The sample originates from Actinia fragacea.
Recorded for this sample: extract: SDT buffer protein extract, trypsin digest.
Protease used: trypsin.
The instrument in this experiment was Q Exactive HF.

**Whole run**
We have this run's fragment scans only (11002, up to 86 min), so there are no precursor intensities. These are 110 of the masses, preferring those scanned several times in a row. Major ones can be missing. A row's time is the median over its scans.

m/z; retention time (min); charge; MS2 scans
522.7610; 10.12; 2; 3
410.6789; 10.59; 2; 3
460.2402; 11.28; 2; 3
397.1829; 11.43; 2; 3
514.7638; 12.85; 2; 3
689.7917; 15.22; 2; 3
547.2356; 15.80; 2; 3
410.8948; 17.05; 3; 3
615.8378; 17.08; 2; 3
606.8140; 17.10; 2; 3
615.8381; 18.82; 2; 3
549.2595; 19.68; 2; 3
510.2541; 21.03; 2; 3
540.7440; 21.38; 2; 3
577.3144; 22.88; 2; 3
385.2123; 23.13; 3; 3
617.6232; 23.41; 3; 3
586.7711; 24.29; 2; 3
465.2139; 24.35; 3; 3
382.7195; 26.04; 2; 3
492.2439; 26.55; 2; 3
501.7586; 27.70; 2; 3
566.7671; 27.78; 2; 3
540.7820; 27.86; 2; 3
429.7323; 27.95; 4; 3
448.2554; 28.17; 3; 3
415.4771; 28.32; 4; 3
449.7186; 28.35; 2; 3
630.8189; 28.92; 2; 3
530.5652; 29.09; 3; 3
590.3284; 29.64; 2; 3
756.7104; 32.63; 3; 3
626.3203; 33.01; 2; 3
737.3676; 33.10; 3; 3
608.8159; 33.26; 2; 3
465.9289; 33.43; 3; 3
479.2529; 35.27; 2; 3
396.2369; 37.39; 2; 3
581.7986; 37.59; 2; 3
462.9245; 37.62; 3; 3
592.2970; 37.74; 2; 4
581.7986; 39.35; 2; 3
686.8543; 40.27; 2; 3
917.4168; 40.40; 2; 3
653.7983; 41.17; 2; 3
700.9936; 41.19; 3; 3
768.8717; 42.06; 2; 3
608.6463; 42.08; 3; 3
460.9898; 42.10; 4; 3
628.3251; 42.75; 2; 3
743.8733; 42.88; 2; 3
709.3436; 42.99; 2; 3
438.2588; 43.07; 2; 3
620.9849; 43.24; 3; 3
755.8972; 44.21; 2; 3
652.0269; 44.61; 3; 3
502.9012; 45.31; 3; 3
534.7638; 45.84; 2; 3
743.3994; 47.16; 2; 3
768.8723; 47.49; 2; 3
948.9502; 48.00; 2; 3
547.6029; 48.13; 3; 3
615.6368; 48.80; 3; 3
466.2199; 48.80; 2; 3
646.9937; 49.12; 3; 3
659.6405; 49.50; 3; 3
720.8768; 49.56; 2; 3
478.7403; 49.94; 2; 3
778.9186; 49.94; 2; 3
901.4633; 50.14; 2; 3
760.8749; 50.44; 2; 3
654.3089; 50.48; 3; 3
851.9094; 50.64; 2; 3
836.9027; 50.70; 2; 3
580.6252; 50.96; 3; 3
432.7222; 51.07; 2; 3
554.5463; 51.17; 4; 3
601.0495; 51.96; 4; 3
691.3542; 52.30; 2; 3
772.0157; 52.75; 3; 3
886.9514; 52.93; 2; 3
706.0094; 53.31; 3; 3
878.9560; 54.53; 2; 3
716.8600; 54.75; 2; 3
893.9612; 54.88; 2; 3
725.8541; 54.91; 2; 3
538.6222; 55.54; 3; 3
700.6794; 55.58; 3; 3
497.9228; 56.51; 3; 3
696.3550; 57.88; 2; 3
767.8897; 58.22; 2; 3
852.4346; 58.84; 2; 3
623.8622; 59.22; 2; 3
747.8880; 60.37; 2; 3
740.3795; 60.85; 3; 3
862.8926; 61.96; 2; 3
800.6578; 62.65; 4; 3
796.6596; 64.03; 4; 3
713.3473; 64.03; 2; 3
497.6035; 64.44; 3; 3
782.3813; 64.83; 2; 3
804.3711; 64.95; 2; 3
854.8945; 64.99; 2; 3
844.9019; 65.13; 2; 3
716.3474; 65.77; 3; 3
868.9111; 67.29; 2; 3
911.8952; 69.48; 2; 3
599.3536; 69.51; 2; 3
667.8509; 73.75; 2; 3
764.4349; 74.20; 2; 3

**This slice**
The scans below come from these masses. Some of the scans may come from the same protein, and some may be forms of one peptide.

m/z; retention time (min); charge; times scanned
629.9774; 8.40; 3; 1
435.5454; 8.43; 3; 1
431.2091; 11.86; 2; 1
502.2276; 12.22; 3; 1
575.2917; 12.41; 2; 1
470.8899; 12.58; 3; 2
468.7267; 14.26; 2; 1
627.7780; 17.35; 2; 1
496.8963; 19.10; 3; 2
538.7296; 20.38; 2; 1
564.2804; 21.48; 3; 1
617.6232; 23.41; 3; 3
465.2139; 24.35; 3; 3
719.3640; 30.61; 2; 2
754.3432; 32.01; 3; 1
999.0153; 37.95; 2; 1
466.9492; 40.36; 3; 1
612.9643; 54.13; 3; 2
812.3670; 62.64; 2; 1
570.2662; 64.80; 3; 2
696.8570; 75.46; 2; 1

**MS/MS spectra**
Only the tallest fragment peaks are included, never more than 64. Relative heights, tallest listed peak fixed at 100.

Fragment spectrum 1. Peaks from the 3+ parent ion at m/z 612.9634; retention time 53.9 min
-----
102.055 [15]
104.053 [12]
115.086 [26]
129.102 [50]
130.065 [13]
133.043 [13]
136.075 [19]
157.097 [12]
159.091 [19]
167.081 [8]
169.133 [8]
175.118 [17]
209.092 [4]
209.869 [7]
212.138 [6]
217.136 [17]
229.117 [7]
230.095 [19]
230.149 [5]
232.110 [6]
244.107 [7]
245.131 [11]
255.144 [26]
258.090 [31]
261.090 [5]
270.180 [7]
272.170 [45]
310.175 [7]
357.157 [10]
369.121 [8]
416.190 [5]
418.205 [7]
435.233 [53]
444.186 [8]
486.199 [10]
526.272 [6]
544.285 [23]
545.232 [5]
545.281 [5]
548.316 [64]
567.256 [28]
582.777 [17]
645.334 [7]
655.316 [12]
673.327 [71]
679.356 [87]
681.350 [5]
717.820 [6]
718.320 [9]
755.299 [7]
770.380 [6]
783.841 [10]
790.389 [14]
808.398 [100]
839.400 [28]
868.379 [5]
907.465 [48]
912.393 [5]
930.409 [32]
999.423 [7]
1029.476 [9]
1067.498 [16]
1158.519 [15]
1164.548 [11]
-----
ID: KTAGWEPC[Carbamidomethyl]VEMLYPR (secure, 99%)
Interpreted peaks: imm E at 102.055, imm M at 104.053, imm C(cam) at 133.043, imm Y at 136.075, imm W at 159.091, y1 at 175.118, b2-H2O at 212.138, int. ML-CO at 217.136, int. VE at 229.117, int. PC[Carbamidomethyl]-CO at 230.095, b2 at 230.149, int. GW at 244.107, int. ML at 245.131, y2-NH3 at 255.144, int. PC[Carbamidomethyl] at 258.090, int. EM at 261.090, y2 at 272.170, int. PC[Carbamidomethyl]V at 357.157, int. TAGW at 416.190, y3-NH3 at 418.205, y3 at 435.233, int. AGWE at 444.186, int. EPC[Carbamidomethyl]V at 486.199, b5-H2O at 526.272, b5 at 544.285, y4 at 548.316, y9^2 at 582.777, a6 at 645.334, b6-H2O at 655.316, b6 at 673.327, y5 at 679.356, b7 at 770.380, y6-H2O at 790.389, y6 at 808.398, y7 at 907.465, b8-H2O at 912.393, b8 at 930.409, b9 at 1029.476, y8 at 1067.498, b10 at 1158.519, y9 at 1164.548

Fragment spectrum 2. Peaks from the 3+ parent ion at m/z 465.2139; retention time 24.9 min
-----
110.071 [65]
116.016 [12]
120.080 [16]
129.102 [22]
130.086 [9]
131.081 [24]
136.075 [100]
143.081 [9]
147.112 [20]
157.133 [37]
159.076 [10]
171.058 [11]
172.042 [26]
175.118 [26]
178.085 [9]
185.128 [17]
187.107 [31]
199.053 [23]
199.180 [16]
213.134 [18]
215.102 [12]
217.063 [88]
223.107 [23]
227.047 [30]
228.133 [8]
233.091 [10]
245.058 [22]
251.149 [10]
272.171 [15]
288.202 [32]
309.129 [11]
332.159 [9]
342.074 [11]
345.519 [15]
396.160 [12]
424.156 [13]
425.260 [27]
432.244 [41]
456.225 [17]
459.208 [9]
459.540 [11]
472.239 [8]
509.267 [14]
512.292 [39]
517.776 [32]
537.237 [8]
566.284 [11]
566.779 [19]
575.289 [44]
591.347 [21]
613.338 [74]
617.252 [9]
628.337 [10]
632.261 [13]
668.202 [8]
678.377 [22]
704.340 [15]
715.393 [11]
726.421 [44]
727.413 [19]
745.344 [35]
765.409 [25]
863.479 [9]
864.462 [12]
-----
ID: C[Pyro-carbamidomethyl]TDGNHLTSHLR (favoured, 75%)
Interpreted peaks: imm H at 110.071, a1 at 116.016, y1 at 175.118, y3^2 at 213.134, a2 at 217.063, b2-H2O at 227.047, b2 at 245.058, int. HL at 251.149, y2 at 288.202, int. GNH at 309.129, b3-H2O at 342.074, y9^3 at 345.519, int. DGNH at 424.156, y3 at 425.260, y7^2 at 432.244, p-H2O^3 at 459.208, p-NH3^3 at 459.540, y9-NH3^2 at 509.267, y4 at 512.292, y9^2 at 517.776, y10-H2O^2 at 566.284, y10-NH3^2 at 566.779, y10^2 at 575.289, y5 at 613.338, b6 at 668.202, y6 at 726.421, y7 at 863.479

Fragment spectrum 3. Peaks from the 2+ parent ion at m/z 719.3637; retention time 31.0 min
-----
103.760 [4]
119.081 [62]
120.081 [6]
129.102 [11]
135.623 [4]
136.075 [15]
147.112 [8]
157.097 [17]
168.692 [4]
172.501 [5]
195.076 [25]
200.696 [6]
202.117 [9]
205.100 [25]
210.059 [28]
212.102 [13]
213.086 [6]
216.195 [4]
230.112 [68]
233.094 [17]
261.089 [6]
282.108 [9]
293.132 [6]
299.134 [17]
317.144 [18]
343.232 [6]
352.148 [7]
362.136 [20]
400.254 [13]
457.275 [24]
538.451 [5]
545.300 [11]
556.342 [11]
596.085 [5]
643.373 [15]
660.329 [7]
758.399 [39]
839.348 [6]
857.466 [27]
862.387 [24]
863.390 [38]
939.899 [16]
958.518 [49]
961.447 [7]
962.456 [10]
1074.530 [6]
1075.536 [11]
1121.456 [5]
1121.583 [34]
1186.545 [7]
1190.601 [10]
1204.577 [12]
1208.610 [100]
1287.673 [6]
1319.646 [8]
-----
ID: TQSYTVN[Deamidated]SVGGPVK (secure, 99%)
Interpreted peaks: y1-H2O at 129.102, imm Y at 136.075, y1 at 147.112, int. VG at 157.097, a2 at 202.117, b2-H2O at 212.102, b2-NH3 at 213.086, b2 at 230.112, b3-H2O at 299.134, b3 at 317.144, y3 at 343.232, int. SYT at 352.148, y4 at 400.254, y5 at 457.275, y6 at 556.342, y7 at 643.373, y13-NH3^2 at 660.329, y8 at 758.399, y9 at 857.466, y10 at 958.518, y11 at 1121.583, y12-H2O at 1190.601, y12 at 1208.610, y13-NH3 at 1319.646

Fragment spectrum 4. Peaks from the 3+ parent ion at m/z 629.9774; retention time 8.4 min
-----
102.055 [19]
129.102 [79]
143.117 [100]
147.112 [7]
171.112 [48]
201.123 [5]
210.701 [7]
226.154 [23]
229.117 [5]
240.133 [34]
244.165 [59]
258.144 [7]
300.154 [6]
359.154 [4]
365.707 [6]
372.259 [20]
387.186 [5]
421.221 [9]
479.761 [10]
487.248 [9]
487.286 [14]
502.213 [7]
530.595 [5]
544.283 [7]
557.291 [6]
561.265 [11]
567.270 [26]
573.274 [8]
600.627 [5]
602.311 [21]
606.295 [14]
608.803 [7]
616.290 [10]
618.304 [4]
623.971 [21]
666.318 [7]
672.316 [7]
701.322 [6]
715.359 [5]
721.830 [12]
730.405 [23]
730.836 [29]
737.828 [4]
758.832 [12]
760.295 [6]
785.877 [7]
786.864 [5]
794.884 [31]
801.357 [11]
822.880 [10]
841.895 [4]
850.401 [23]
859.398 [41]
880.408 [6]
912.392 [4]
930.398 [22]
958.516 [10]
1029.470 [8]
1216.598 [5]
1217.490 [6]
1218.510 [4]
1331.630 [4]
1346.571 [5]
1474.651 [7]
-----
ID: AVEKEDEEVEKDDKPK (secure, 99%)
Interpreted peaks: imm E at 102.055, y1-H2O at 129.102, a2 at 143.117, y1 at 147.112, b2 at 171.112, int. VE-CO at 201.123, y2-H2O at 226.154, int. VE at 229.117, int. EK-H2O at 240.133, y2 at 244.165, int. EK at 258.144, b3 at 300.154, int. KDD at 359.154, y6^2 at 365.707, y3 at 372.259, int. EKE at 387.186, y7-H2O^2 at 421.221, y8^2 at 479.761, int. KDDK at 487.248, y4 at 487.286, int. EKED at 502.213, y9^2 at 544.283, b5 at 557.291, y14^3 at 573.274, y5 at 602.311, y15^3 at 606.295, y10^2 at 608.803, p-H2O^3 at 623.971, y11^2 at 666.318, b6 at 672.316, b12^2 at 701.322, y12-H2O^2 at 721.830, y6 at 730.405, y12^2 at 730.836, b13^2 at 758.832, y13-H2O^2 at 785.877, y13^2 at 794.884, b7 at 801.357, b14^2 at 822.880, y14-H2O^2 at 850.401, y14^2 at 859.398, b8-H2O at 912.392, b8 at 930.398, y8 at 958.516, b9 at 1029.470, y10 at 1216.598, y11 at 1331.630

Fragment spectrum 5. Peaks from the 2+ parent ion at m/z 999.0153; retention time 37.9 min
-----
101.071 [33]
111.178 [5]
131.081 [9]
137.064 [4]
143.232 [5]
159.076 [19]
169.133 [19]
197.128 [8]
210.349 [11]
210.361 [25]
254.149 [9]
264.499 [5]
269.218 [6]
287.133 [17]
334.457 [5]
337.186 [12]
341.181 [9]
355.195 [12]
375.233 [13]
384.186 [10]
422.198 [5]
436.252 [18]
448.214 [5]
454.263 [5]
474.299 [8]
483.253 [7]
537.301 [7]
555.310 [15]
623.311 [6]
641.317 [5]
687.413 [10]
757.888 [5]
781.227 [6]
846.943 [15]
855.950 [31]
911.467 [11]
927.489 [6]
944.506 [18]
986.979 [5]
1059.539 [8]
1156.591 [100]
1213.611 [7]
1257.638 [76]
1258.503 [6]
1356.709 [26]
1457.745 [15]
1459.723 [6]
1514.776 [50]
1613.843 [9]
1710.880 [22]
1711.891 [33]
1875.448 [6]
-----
ID: SAQPVGTVTPDQEGGVVVTR (secure, 99%)
Interpreted peaks: imm Q at 101.071, a2 at 131.081, b2 at 159.076, int. PV-CO at 169.133, int. PV at 197.128, int. PVG at 254.149, b3 at 287.133, int. PVGT at 355.195, y3 at 375.233, b4 at 384.186, int. PVGTV at 454.263, y4 at 474.299, b5 at 483.253, int. PVGTVT at 555.310, b7-H2O at 623.311, b7 at 641.317, y7 at 687.413, y15^2 at 757.888, y17-H2O^2 at 846.943, y17^2 at 855.950, y18-NH3^2 at 911.467, y9-NH3 at 927.489, y9 at 944.506, y10 at 1059.539, y11 at 1156.591, y12 at 1257.638, y13 at 1356.709, y14 at 1457.745, y15 at 1514.776, y16 at 1613.843, y17 at 1710.880, y17 iso1 at 1711.891

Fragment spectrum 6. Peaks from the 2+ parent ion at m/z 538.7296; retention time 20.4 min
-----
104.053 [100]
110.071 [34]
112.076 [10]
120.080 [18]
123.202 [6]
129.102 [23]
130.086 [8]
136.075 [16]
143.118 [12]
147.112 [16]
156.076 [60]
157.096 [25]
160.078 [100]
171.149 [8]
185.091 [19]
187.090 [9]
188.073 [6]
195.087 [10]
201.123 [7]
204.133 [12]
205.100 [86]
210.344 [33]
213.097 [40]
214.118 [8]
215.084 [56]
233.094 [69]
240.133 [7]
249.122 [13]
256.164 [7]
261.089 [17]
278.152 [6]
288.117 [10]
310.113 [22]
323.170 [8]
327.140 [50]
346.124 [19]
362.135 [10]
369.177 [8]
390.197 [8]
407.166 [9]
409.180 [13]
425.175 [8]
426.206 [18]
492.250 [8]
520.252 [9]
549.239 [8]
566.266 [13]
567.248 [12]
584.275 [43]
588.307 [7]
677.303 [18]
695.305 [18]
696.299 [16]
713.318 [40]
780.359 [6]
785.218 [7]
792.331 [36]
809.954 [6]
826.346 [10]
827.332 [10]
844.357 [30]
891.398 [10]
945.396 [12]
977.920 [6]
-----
ID: MTMEGTVNGH (secure, 99%)
Interpreted peaks: imm M at 104.053, imm H at 110.071, y1 at 156.076, y2-H2O at 195.087, int. TV at 201.123, a2 at 205.100, y2 at 213.097, int. VN at 214.118, b2-H2O at 215.084, b2 at 233.094, int. ME at 261.089, int. EGT at 288.117, y3-NH3 at 310.113, y3 at 327.140, b3-H2O at 346.124, int. TME at 362.135, y4-NH3 at 409.180, y4 at 426.206, y6-H2O at 566.266, y6-NH3 at 567.248, y6 at 584.275, y7-H2O at 695.305, y7 at 713.318, y8-H2O at 826.346, y8-NH3 at 827.332, y8 at 844.357, y9 at 945.396

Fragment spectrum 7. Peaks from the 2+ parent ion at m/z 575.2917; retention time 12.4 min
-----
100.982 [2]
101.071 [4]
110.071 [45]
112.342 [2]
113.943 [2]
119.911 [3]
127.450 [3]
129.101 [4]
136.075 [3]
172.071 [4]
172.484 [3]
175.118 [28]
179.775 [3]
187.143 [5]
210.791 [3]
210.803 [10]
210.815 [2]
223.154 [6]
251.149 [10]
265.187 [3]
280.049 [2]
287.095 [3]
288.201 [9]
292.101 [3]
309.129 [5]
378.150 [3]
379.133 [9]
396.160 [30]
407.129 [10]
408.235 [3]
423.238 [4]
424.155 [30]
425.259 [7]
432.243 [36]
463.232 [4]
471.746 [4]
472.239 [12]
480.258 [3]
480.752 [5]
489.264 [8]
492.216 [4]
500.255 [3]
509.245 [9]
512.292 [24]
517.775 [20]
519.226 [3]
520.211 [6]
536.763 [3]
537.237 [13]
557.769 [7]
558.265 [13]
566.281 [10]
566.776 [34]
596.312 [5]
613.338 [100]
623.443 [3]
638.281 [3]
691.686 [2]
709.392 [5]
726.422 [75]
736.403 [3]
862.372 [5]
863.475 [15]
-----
ID: DGNHLTSHLR (secure, 99%)
Interpreted peaks: imm H at 110.071, int. GN at 172.071, y1 at 175.118, int. HL-CO at 223.154, int. HL at 251.149, b3 at 287.095, y2 at 288.201, int. GNH at 309.129, a4 at 396.160, b4-NH3 at 407.129, y3-NH3 at 408.235, y7-H2O^2 at 423.238, b4 at 424.155, y3 at 425.259, y7^2 at 432.243, y8-H2O^2 at 480.258, y8-NH3^2 at 480.752, y8^2 at 489.264, a5 at 509.245, y4 at 512.292, y9^2 at 517.775, b5-H2O at 519.226, b5-NH3 at 520.211, b5 at 537.237, p-H2O^2 at 566.281, p-NH3^2 at 566.776, y5-NH3 at 596.312, y5 at 613.338, b6 at 638.281, y6-NH3 at 709.392, y6 at 726.422, b8 at 862.372, y7 at 863.475

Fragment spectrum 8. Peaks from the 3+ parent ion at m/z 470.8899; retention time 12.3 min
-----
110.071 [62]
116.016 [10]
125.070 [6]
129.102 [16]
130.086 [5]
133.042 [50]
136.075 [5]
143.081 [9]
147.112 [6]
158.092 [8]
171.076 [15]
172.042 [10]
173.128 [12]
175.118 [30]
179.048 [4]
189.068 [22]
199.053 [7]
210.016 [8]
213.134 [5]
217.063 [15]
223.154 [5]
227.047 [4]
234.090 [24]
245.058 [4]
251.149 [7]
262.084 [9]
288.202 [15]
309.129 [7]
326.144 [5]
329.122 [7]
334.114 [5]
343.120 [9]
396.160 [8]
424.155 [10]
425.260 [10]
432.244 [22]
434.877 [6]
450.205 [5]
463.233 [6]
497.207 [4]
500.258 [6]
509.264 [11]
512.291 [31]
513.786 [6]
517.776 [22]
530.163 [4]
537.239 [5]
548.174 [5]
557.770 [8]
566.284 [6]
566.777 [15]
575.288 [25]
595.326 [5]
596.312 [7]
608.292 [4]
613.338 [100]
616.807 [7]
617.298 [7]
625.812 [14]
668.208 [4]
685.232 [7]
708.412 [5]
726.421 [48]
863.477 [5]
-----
Against scan 7, this peptide measures about 261.08 Da heavier. Shared peaks include that scan's y2, y3, y4, y5, y6, y7, y7^2 and y9^2. Shifted by that mass: that scan's b3 to 548.174 (b5 here), b4 to 685.232 (b6 here).
ID: C[Carbamidomethyl]TDGNHLTSHLR (secure, 99%)
Interpreted peaks: imm H at 110.071, a1 at 133.042, y1-NH3 at 158.092, y1 at 175.118, y3^2 at 213.134, int. HL-CO at 223.154, a2 at 234.090, int. HL at 251.149, b2 at 262.084, y2 at 288.202, int. GNH at 309.129, int. TSH at 326.144, b6-H2O^2 at 334.114, b6^2 at 343.120, int. DGNH at 424.155, y3 at 425.260, y7^2 at 432.244, y9-NH3^2 at 509.264, y4 at 512.291, y9^2 at 517.776, b5-H2O at 530.163, b5 at 548.174, y10-H2O^2 at 566.284, y10-NH3^2 at 566.777, y10^2 at 575.288, y5-H2O at 595.326, y5-NH3 at 596.312, y5 at 613.338, y11-H2O^2 at 616.807, y11-NH3^2 at 617.298, y11^2 at 625.812, b6-NH3 at 668.208, b6 at 685.232, y6-H2O at 708.412, y6 at 726.421, y7 at 863.477

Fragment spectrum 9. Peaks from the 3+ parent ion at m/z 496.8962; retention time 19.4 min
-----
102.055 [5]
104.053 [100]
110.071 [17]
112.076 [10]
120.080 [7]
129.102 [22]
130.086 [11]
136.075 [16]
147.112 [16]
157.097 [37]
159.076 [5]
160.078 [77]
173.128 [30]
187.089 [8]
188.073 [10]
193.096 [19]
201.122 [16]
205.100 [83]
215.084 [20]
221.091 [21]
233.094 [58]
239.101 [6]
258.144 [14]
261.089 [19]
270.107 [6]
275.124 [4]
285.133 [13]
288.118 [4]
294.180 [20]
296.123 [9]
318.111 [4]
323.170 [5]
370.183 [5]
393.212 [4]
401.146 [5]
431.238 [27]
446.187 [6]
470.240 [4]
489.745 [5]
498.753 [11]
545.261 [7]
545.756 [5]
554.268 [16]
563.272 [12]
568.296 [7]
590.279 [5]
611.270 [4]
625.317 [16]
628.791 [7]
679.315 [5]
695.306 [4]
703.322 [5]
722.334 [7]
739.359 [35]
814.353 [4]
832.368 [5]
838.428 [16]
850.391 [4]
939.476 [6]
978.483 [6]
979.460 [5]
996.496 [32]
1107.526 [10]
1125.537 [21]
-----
Against scan 6, this peptide measures about 412.22 Da heavier. The peaks in common include scan 6's b2. Shifted by that mass: that scan's y1 to 568.296 (y4 here), y2 to 625.317 (y5 here), y3 to 739.359 (y6 here), y4 to 838.428 (y7 here), y6 to 996.496 (y9 here).
ID: MTMEGTVNGHHFK (secure, 99%)
Interpreted peaks: imm E at 102.055, imm M at 104.053, imm H at 110.071, imm F at 120.080, y1-H2O at 129.102, y1-NH3 at 130.086, y1 at 147.112, int. GT at 159.076, int. TV-CO at 173.128, int. TV at 201.122, a2 at 205.100, b2-H2O at 215.084, b2 at 233.094, int. GTV at 258.144, int. ME at 261.089, int. EGT-H2O at 270.107, int. HH at 275.124, int. HF at 285.133, int. EGT at 288.118, y2 at 294.180, int. MEG at 318.111, y6^2 at 370.183, y3 at 431.238, int. NGHH at 446.187, y8^2 at 470.240, y9-H2O^2 at 489.745, y9^2 at 498.753, y10-H2O^2 at 554.268, y10^2 at 563.272, y4 at 568.296, y5 at 625.317, y11^2 at 628.791, y12^2 at 679.315, y6-NH3 at 722.334, y6 at 739.359, y7 at 838.428, y8 at 939.476, y9-H2O at 978.483, y9 at 996.496, y10-H2O at 1107.526, y10 at 1125.537

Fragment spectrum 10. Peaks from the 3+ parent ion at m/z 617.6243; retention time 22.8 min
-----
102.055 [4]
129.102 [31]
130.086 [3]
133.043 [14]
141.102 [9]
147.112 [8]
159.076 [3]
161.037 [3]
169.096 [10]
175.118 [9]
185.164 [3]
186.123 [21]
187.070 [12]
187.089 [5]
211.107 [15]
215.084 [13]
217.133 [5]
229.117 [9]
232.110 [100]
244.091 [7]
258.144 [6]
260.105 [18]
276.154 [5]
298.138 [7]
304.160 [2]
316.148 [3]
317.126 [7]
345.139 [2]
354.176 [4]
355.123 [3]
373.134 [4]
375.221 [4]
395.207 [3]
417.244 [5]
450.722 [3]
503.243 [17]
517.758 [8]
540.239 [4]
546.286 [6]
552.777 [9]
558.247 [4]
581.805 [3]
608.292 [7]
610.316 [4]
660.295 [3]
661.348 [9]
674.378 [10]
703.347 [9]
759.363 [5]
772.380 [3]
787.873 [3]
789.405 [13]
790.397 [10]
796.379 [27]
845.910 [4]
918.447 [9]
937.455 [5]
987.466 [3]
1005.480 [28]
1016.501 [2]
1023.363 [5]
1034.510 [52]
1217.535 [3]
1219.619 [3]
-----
ID: C[Carbamidomethyl]VGEGEGKPFEGTQVEK (secure, 99%)
Interpreted peaks: imm E at 102.055, y1-H2O at 129.102, y1-NH3 at 130.086, a1 at 133.043, y1 at 147.112, int. GT at 159.076, int. GK at 186.123, int. GE at 187.070, int. VE-H2O at 211.107, int. VE at 229.117, a2 at 232.110, int. GEG at 244.091, y2-H2O at 258.144, b2 at 260.105, y2 at 276.154, b3 at 317.126, int. GEGE at 373.134, y3 at 375.221, y9^2 at 517.758, y10^2 at 581.805, y11^2 at 610.316, int. PFEGTQ at 660.295, y6 at 661.348, y13^2 at 703.347, y7-H2O at 772.380, y15-NH3^2 at 787.873, y7 at 790.397, y15^2 at 796.379, y16^2 at 845.910, y8 at 937.455, y9-H2O at 1016.501, y9 at 1034.510, y11 at 1219.619

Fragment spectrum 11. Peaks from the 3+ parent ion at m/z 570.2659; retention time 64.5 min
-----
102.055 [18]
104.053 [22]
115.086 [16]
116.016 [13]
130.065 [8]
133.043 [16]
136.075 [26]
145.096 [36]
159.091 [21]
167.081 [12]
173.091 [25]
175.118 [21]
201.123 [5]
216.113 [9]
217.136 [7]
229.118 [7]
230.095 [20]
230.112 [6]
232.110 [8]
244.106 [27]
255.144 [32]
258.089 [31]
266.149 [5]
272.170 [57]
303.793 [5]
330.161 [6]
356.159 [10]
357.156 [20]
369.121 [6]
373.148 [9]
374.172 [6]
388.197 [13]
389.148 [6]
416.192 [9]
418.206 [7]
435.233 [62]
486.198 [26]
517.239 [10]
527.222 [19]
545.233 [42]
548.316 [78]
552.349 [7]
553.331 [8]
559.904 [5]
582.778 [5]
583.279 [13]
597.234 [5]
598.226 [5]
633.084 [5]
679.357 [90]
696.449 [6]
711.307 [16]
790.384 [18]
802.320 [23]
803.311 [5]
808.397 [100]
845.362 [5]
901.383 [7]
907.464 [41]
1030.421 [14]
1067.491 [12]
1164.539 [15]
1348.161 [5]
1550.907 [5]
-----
Compared with scan 1, this peptide measures about 128.09 Da lighter. Recurring here: that scan's y3, y4, y5, y6, y7, y8, y9 and y9^2. Moved by the same mass: scan 1's b5 to 416.192 (b4 here), b6 to 545.233 (b5 here), b8 to 802.320 (b7 here), b9 to 901.383 (b8 here), b10 to 1030.421 (b9 here).
ID: TAGWEPC[Carbamidomethyl]VEMLYPR (secure, 99%)
Interpreted peaks: imm E at 102.055, imm M at 104.053, imm C(cam) at 133.043, imm Y at 136.075, a2 at 145.096, imm W at 159.091, b2 at 173.091, y1 at 175.118, int. VE-CO at 201.123, int. GW-CO at 216.113, int. VE at 229.118, int. PC[Carbamidomethyl]-CO at 230.095, b3 at 230.112, int. GW at 244.106, y2-NH3 at 255.144, int. PC[Carbamidomethyl] at 258.089, y4-NH3^2 at 266.149, y2 at 272.170, int. EML-H2O at 356.159, int. PC[Carbamidomethyl]V at 357.156, int. GWE at 373.148, int. EML at 374.172, a4 at 388.197, int. C[Carbamidomethyl]VE at 389.148, b4 at 416.192, y3-NH3 at 418.206, y3 at 435.233, int. EPC[Carbamidomethyl]V at 486.198, a5 at 517.239, b5-H2O at 527.222, b5 at 545.233, y4 at 548.316, y9^2 at 582.778, y5 at 679.357, y6-H2O at 790.384, b7 at 802.320, y6 at 808.397, b8 at 901.383, y7 at 907.464, b9 at 1030.421, y8 at 1067.491, y9 at 1164.539

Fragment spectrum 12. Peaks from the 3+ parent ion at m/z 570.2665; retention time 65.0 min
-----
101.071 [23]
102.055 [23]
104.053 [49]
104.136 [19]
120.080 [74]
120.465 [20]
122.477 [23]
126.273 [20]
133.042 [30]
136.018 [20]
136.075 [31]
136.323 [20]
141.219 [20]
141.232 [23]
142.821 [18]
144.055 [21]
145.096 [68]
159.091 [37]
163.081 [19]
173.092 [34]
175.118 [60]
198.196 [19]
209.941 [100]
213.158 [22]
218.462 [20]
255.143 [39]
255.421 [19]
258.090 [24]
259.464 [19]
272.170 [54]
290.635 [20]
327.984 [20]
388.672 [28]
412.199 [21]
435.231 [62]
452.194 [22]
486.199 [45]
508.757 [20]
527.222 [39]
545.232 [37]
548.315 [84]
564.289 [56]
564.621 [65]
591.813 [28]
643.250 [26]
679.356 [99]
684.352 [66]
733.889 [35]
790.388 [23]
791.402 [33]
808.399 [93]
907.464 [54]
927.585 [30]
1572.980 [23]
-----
The same precursor as scan 11. Recurring here: that scan's b5, y1, y2, y3, y4, y5, y6 and y7.
ID: TAGWEPC[Carbamidomethyl]VEMLYPR (secure, 99%)
Interpreted peaks: imm E at 102.055, imm M at 104.053, imm C(cam) at 133.042, imm Y at 136.075, a2 at 145.096, imm W at 159.091, b2 at 173.092, y1 at 175.118, y2-NH3 at 255.143, int. PC[Carbamidomethyl] at 258.090, y2 at 272.170, y3 at 435.231, int. EPC[Carbamidomethyl]V at 486.199, b5-H2O at 527.222, b5 at 545.232, y4 at 548.315, y5 at 679.356, y6-H2O at 790.388, y6 at 808.399, y7 at 907.464

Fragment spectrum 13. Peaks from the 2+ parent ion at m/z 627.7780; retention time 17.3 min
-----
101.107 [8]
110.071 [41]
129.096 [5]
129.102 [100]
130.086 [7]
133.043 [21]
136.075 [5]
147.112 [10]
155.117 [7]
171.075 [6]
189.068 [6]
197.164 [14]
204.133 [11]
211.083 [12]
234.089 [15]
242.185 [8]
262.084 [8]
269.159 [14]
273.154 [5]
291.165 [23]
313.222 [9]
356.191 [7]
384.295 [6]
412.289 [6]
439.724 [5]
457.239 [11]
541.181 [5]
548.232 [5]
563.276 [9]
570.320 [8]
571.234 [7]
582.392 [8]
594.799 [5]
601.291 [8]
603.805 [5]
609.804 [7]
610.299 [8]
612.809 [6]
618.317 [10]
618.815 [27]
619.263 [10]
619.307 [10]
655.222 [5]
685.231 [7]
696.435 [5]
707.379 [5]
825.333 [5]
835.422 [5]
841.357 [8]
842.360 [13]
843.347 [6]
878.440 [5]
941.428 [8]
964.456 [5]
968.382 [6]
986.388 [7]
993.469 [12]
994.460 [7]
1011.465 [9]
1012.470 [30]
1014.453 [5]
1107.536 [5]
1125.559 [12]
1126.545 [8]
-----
Relative to scan 8, the neutral mass is about 156.11 Da lighter. Recurring here: scan 8's b2 and b6. Shifted by that mass: scan 8's y3 to 269.159 (y2 here), y4 to 356.191 (y3 here), y5 to 457.239 (y4 here), y6 to 570.320 (y5 here), y7 to 707.379 (y6 here).
ID: C[Carbamidomethyl]TDGNHLTSHL (secure, 99%)
Interpreted peaks: imm H at 110.071, a1 at 133.043, a2 at 234.089, b2 at 262.084, y2 at 269.159, y3 at 356.191, y8^2 at 439.724, y4 at 457.239, y5 at 570.320, p-NH3^2 at 619.263, b6 at 685.231, y6 at 707.379, y8 at 878.440, b9-H2O at 968.382, b9 at 986.388, y9 at 993.469

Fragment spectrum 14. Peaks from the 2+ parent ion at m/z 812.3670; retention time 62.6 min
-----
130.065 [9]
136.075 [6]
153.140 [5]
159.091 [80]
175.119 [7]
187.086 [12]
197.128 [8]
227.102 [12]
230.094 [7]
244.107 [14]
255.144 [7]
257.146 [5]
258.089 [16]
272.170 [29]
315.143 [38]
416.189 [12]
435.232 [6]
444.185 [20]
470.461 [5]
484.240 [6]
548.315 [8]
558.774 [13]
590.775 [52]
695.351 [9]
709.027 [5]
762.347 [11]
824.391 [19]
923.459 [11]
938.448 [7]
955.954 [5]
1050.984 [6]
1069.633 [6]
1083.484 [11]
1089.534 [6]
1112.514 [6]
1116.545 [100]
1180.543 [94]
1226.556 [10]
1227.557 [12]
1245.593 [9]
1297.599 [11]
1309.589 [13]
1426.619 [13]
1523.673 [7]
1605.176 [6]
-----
Compared with scan 11, the neutral mass is about 85.06 Da lighter. Recurring here: scan 11's y1, y2, y3 and y4.
ID: AGWEPC[Carbamidomethyl]VEM[Oxidation]LYPR (secure, 99%)
Interpreted peaks: imm Y at 136.075, imm W at 159.091, y1 at 175.119, int. EP at 227.102, int. PC[Carbamidomethyl]-CO at 230.094, int. GW at 244.107, y2-NH3 at 255.144, int. PC[Carbamidomethyl] at 258.089, y2 at 272.170, b3 at 315.143, a4 at 416.189, y3 at 435.232, b4 at 444.185, y4 at 548.315, y9-CH4SO^2 at 558.774, y9^2 at 590.775, y5 at 695.351, y6 at 824.391, y7 at 923.459, y8 at 1083.484, y9-CH4SO at 1116.545, y9 at 1180.543, y10-CH4SO at 1245.593, y10 at 1309.589

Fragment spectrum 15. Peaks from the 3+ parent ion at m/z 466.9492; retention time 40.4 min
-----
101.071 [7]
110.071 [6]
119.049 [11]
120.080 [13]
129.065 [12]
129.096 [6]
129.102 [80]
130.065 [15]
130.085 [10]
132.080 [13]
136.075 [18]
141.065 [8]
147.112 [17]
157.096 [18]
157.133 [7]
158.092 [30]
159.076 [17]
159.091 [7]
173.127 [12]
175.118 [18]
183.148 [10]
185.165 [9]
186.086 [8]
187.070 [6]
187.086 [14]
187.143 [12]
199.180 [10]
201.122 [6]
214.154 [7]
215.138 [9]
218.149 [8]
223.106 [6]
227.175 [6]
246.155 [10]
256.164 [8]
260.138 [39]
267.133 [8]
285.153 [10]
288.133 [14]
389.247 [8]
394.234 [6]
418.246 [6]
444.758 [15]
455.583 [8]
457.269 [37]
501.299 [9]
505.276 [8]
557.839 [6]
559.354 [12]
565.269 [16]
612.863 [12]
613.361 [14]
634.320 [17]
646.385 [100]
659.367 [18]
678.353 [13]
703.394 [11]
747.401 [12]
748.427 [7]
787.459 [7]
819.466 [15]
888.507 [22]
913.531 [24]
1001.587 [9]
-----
ID: GVQLITKEELIR (secure, 99%)
Interpreted peaks: imm Q at 101.071, a2 at 129.102, b2 at 157.096, y1-NH3 at 158.092, y1 at 175.118, b3 at 285.153, y6^2 at 394.234, y7^2 at 444.758, y8^2 at 501.299, y9^2 at 557.839, b11^2 at 612.863, y10-NH3^2 at 613.361, y5 at 659.367, y6 at 787.459, y7 at 888.507, y8 at 1001.587

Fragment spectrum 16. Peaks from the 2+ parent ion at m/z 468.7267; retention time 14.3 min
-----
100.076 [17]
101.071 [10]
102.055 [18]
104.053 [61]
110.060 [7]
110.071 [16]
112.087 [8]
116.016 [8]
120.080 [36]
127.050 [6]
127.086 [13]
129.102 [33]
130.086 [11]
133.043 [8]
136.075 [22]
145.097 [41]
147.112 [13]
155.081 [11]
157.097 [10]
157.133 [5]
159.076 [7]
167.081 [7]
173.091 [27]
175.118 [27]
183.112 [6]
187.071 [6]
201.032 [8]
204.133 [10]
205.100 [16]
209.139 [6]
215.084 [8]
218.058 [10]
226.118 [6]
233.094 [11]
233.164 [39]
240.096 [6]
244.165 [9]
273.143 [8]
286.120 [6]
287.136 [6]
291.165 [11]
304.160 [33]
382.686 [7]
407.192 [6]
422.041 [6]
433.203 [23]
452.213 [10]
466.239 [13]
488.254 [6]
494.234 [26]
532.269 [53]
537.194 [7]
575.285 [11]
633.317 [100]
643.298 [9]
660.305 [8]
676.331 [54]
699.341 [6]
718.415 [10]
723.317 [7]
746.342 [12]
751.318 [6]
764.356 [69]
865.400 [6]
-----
ID: ATMTVEER (secure, 99%)
Interpreted peaks: imm E at 102.055, imm M at 104.053, imm R-NH3 at 112.087, a2 at 145.097, b2-H2O at 155.081, b2 at 173.091, y1 at 175.118, int. TM-CO at 205.100, int. TM-H2O at 215.084, int. TM at 233.094, b3-H2O at 286.120, y2-NH3 at 287.136, y2 at 304.160, y6^2 at 382.686, y3 at 433.203, y4 at 532.269, y5 at 633.317, y6-H2O at 746.342, y6 at 764.356, y7 at 865.400

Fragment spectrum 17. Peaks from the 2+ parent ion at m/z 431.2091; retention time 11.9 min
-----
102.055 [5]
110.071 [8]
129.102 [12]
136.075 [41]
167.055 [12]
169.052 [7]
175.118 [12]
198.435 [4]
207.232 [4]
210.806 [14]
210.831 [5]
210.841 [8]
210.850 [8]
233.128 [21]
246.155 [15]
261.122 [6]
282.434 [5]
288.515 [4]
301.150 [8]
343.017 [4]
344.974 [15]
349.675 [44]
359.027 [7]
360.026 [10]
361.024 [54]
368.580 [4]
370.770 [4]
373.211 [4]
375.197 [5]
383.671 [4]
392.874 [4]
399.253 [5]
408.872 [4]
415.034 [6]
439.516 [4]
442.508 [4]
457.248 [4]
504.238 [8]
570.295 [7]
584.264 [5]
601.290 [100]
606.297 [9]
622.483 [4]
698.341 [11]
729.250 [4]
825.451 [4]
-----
ID: YPPEEAR (secure, 99%)
Interpreted peaks: imm E at 102.055, imm Y at 136.075, y1 at 175.118, a2 at 233.128, y2 at 246.155, b2 at 261.122, y5^2 at 301.150, y6^2 at 349.675, y3 at 375.197, y4 at 504.238, y5-NH3 at 584.264, y5 at 601.290, y6 at 698.341

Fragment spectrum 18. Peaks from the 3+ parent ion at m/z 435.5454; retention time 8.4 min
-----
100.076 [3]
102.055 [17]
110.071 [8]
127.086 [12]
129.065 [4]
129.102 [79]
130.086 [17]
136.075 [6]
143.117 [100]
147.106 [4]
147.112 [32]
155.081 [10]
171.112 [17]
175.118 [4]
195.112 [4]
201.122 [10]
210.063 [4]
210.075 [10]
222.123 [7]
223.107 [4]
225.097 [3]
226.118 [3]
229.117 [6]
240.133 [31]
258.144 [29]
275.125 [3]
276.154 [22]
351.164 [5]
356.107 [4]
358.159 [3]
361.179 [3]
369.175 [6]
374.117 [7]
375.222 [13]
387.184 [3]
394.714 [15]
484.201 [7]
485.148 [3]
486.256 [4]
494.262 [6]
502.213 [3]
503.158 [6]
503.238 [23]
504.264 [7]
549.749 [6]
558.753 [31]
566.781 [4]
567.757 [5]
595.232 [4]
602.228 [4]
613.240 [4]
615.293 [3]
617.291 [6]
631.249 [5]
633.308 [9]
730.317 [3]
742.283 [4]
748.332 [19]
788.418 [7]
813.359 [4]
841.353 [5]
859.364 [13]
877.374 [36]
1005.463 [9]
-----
Against scan 4, this peptide measures about 583.30 Da lighter. Shared peaks include that scan's b2 and y1. Moved by the same mass, divided by the ion's charge: that scan's y8 to 375.222 (y3 here), y10 to 633.308 (y5 here), y11 to 748.332 (y6 here), y13^2 to 503.238 (y8^2 here), y14^2 to 567.757 (y9^2 here).
ID: AVEKEDEEVEK (secure, 99%)
Interpreted peaks: imm E at 102.055, y1-H2O at 129.102, y1-NH3 at 130.086, a2 at 143.117, y1 at 147.112, b2 at 171.112, int. VE-CO at 201.122, int. VE at 229.117, y2-H2O at 258.144, y2 at 276.154, int. EDE-H2O at 356.107, int. EEV at 358.159, int. EKE-H2O at 369.175, int. EDE at 374.117, y3 at 375.222, int. EKE at 387.184, y4-H2O at 486.256, int. EKED at 502.213, int. EDEE at 503.158, y8^2 at 503.238, y4 at 504.264, y9-H2O^2 at 558.753, y9^2 at 567.757, y5-H2O at 615.293, y10^2 at 617.291, y5 at 633.308, y6-H2O at 730.317, y6 at 748.332, y7-H2O at 859.364, y7 at 877.374, y8 at 1005.463

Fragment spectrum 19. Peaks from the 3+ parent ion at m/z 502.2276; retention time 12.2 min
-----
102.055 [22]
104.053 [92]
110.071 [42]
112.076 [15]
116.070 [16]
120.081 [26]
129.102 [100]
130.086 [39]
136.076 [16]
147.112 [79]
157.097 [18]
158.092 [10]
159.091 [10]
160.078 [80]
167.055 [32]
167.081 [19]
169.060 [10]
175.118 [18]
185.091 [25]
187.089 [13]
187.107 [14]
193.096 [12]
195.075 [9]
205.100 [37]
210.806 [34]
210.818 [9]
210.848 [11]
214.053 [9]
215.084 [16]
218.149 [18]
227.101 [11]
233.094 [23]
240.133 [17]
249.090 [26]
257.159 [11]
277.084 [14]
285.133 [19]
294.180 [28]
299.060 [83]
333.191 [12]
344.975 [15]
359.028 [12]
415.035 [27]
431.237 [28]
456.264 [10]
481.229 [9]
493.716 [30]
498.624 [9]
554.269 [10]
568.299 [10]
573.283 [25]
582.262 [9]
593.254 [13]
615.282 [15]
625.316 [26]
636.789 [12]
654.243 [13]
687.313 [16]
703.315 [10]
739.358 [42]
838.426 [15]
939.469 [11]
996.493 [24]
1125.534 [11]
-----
Relative to scan 9, the neutral mass is about 15.99 Da heavier. The peaks in common include scan 9's y3, y4, y5, y6, y7, y8, y9 and y10. Shifted by that mass, divided by the ion's charge: scan 9's y11^2 to 636.789, y12^2 to 687.313.
ID: MTM[Oxidation]EGTVNGHHFK (secure, 99%)
Interpreted peaks: imm E at 102.055, imm M at 104.053, imm H at 110.071, imm F at 120.081, y1-H2O at 129.102, y1-NH3 at 130.086, y1 at 147.112, a2 at 205.100, b2-H2O at 215.084, b2 at 233.094, y2 at 294.180, y3 at 431.237, y10-H2O^2 at 554.269, y4 at 568.299, y5 at 625.316, y11^2 at 636.789, y12^2 at 687.313, y6 at 739.358, y7 at 838.426, y8 at 939.469, y9 at 996.493, y10 at 1125.534

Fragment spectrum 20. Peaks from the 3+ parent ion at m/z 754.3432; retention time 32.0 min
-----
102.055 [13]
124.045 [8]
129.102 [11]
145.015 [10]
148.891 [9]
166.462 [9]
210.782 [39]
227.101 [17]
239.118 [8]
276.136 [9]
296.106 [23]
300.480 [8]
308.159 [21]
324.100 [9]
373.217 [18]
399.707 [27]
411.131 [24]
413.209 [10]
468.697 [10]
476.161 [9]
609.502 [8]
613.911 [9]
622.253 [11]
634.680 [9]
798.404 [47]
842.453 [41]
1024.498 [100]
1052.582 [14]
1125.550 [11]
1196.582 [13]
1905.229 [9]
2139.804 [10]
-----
ID: C[Carbamidomethyl]YSPAGSNVEATPEPQAEPTR (probable, 90%)
Interpreted peaks: imm E at 102.055, int. PE at 227.101, a2 at 296.106, b2 at 324.100, y3 at 373.217, y7^2 at 399.707, b3 at 411.131, y7 at 798.404, y9 at 1024.498, y10 at 1125.550, y11 at 1196.582

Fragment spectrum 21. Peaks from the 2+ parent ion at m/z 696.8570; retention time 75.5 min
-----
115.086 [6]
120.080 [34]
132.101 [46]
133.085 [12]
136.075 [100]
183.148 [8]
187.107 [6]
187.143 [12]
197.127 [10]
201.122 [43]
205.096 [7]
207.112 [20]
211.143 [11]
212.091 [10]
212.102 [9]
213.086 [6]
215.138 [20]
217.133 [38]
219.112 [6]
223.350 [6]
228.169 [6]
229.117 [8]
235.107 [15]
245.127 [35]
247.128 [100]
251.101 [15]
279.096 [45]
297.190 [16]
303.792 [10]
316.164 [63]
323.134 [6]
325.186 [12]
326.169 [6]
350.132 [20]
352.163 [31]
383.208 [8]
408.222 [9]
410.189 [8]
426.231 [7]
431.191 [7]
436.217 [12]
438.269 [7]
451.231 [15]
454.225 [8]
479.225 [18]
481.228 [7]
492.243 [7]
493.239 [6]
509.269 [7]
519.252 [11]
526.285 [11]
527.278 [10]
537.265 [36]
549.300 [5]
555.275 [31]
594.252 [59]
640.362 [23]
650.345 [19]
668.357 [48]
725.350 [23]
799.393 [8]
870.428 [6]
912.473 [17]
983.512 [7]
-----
ID: ITEGGPLPFAYDI (secure, 99%)
Interpreted peaks: imm F at 120.080, y1 at 132.101, imm Y at 136.075, int. PL-CO at 183.148, a2 at 187.143, b2-H2O at 197.127, int. AY-CO at 207.112, int. PL at 211.143, int. GGP at 212.102, b2 at 215.138, int. PF-CO at 217.133, int. FA at 219.112, y2-H2O at 229.117, int. AY at 235.107, int. PF at 245.127, y2 at 247.128, int. YD-CO at 251.101, int. YD at 279.096, int. PFA at 316.164, int. GGPL at 325.186, b3-H2O at 326.169, int. AYD at 350.132, y3 at 410.189, int. PFAY at 479.225, y4 at 481.228, a6 at 527.278, b6-H2O at 537.265, b6 at 555.275, int. PFAYD at 594.252, a7 at 640.362, b7-H2O at 650.345, b7 at 668.357, y6 at 725.350, b9 at 912.473, b10 at 983.512

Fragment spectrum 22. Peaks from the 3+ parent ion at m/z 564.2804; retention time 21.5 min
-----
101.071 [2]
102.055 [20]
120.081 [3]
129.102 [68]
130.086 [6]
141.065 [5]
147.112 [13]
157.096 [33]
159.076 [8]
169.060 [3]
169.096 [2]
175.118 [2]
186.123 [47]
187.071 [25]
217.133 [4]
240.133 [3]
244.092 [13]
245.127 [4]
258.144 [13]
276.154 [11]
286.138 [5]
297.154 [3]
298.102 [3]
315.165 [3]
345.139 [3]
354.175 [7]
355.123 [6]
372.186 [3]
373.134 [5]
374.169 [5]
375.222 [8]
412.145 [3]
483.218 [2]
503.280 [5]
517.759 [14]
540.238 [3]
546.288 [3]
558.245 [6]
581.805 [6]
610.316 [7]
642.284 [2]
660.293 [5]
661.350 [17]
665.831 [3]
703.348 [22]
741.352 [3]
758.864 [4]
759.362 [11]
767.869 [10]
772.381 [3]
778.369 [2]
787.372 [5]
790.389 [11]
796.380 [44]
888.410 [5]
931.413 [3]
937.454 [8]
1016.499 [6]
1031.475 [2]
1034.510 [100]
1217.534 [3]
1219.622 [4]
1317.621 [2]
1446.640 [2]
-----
Relative to scan 10, this peptide measures about 160.03 Da lighter. The peaks in common include that scan's y8, y9, y9^2, y10^2, y11, y11^2, y13^2 and y15^2. Shifted by that mass: that scan's b3 to 157.096 (b2 here).
ID: VGEGEGKPFEGTQVEK (secure, 99%)
Interpreted peaks: imm Q at 101.071, imm E at 102.055, imm F at 120.081, a2 at 129.102, y1-NH3 at 130.086, int. GT-H2O at 141.065, y1 at 147.112, b2 at 157.096, int. GT at 159.076, int. GE-H2O at 169.060, int. GK at 186.123, int. GE at 187.071, int. PF-CO at 217.133, int. GEG at 244.092, int. PF at 245.127, a3 at 258.144, y2 at 276.154, b3 at 286.138, int. EGK-H2O at 297.154, int. EGK at 315.165, int. GEGK at 372.186, int. GEGE at 373.134, int. PFE at 374.169, y3 at 375.222, y4 at 503.280, y9^2 at 517.759, y10^2 at 581.805, y11^2 at 610.316, int. PFEGTQ at 660.293, y6 at 661.350, y12-H2O^2 at 665.831, y13^2 at 703.348, y14-H2O^2 at 758.864, y14-NH3^2 at 759.362, y14^2 at 767.869, y7-H2O at 772.381, y15-H2O^2 at 787.372, y7 at 790.389, y15^2 at 796.380, y8 at 937.454, y9-H2O at 1016.499, y9 at 1034.510, y11 at 1219.622

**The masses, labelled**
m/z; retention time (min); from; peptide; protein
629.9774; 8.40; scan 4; AVEKEDEEVEKDDKPK; Pollen-specific leucine-rich repeat extensin-like protein 3 (A0A6P8I5X6)
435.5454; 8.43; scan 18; AVEKEDEEVEK; Pollen-specific leucine-rich repeat extensin-like protein 3 (A0A6P8I5X6)
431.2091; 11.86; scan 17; YPPEEAR; EGF and laminin G domain-containing protein-like (A0A6P8HRT5)
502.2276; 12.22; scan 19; MTM[Oxidation]EGTVNGHHFK; Blue chromoprotein 2 (A0A1D7XF02)
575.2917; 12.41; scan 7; DGNHLTSHLR; Blue chromoprotein 2 (A0A1D7XF02)
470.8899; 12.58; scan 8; C[Carbamidomethyl]TDGNHLTSHLR; Blue chromoprotein 2 (A0A1D7XF02)
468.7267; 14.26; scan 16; ATMTVEER; Band 4.1-like protein 1 (A0A6P8HGD4)
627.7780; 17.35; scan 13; C[Carbamidomethyl]TDGNHLTSHL; Blue chromoprotein 2 (A0A1D7XF02)
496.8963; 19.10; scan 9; MTMEGTVNGHHFK; Blue chromoprotein 2 (A0A1D7XF02)
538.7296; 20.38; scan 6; MTMEGTVNGH; Blue chromoprotein 2 (A0A1D7XF02)
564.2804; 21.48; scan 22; VGEGEGKPFEGTQVEK; Blue chromoprotein 2 (A0A1D7XF02)
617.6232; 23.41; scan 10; C[Carbamidomethyl]VGEGEGKPFEGTQVEK; Blue chromoprotein 2 (A0A1D7XF02)
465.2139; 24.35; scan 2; C[Pyro-carbamidomethyl]TDGNHLTSHLR (uncertain); Blue chromoprotein 2 (A0A1D7XF02), if the peptide is right
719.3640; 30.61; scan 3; TQSYTVN[Deamidated]SVGGPVK; Band 4.1-like protein 1 (A0A6P8HGD4)
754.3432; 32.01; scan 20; C[Carbamidomethyl]YSPAGSNVEATPEPQAEPTR; Band 4.1-like protein 1 (A0A6P8HGD4)
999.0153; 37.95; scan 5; SAQPVGTVTPDQEGGVVVTR; Band 4.1-like protein 1 (A0A6P8HGD4)
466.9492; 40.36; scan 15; GVQLITKEELIR; Band 4.1-like protein 1 (A0A6P8HGD4)
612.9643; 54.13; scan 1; KTAGWEPC[Carbamidomethyl]VEMLYPR; Blue chromoprotein 2 (A0A1D7XF02)
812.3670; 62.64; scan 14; AGWEPC[Carbamidomethyl]VEM[Oxidation]LYPR; Blue chromoprotein 2 (A0A1D7XF02)
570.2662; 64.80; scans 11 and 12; TAGWEPC[Carbamidomethyl]VEMLYPR; Blue chromoprotein 2 (A0A1D7XF02)
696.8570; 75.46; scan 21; ITEGGPLPFAYDI; Blue chromoprotein 2 (A0A1D7XF02)

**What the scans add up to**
- Scans 1, 6, 7, 8, 9, 10, 11, 12, 13, 14, 19, 21 and 22: 11 peptides of Blue chromoprotein 2 (A0A1D7XF02, Actinia tenebrosa). These scans cover residues 13-42, 45-57, 136-150 and 164-175 of its 232 residues. Scan 2 may belong here too.
- Scans 3, 5, 15, 16 and 20: 5 peptides of Band 4.1-like protein 1 (LOC116288924, A0A6P8HGD4, Actinia tenebrosa). These scans cover residues 414-421, 635-667, 724-737 and 786-805 of its 938 residues.
- Scans 4 and 18: 2 peptides of Pollen-specific leucine-rich repeat extensin-like protein 3 (LOC116296508, A0A6P8I5X6, Actinia tenebrosa). These scans cover residues 272-287 of its 294 residues.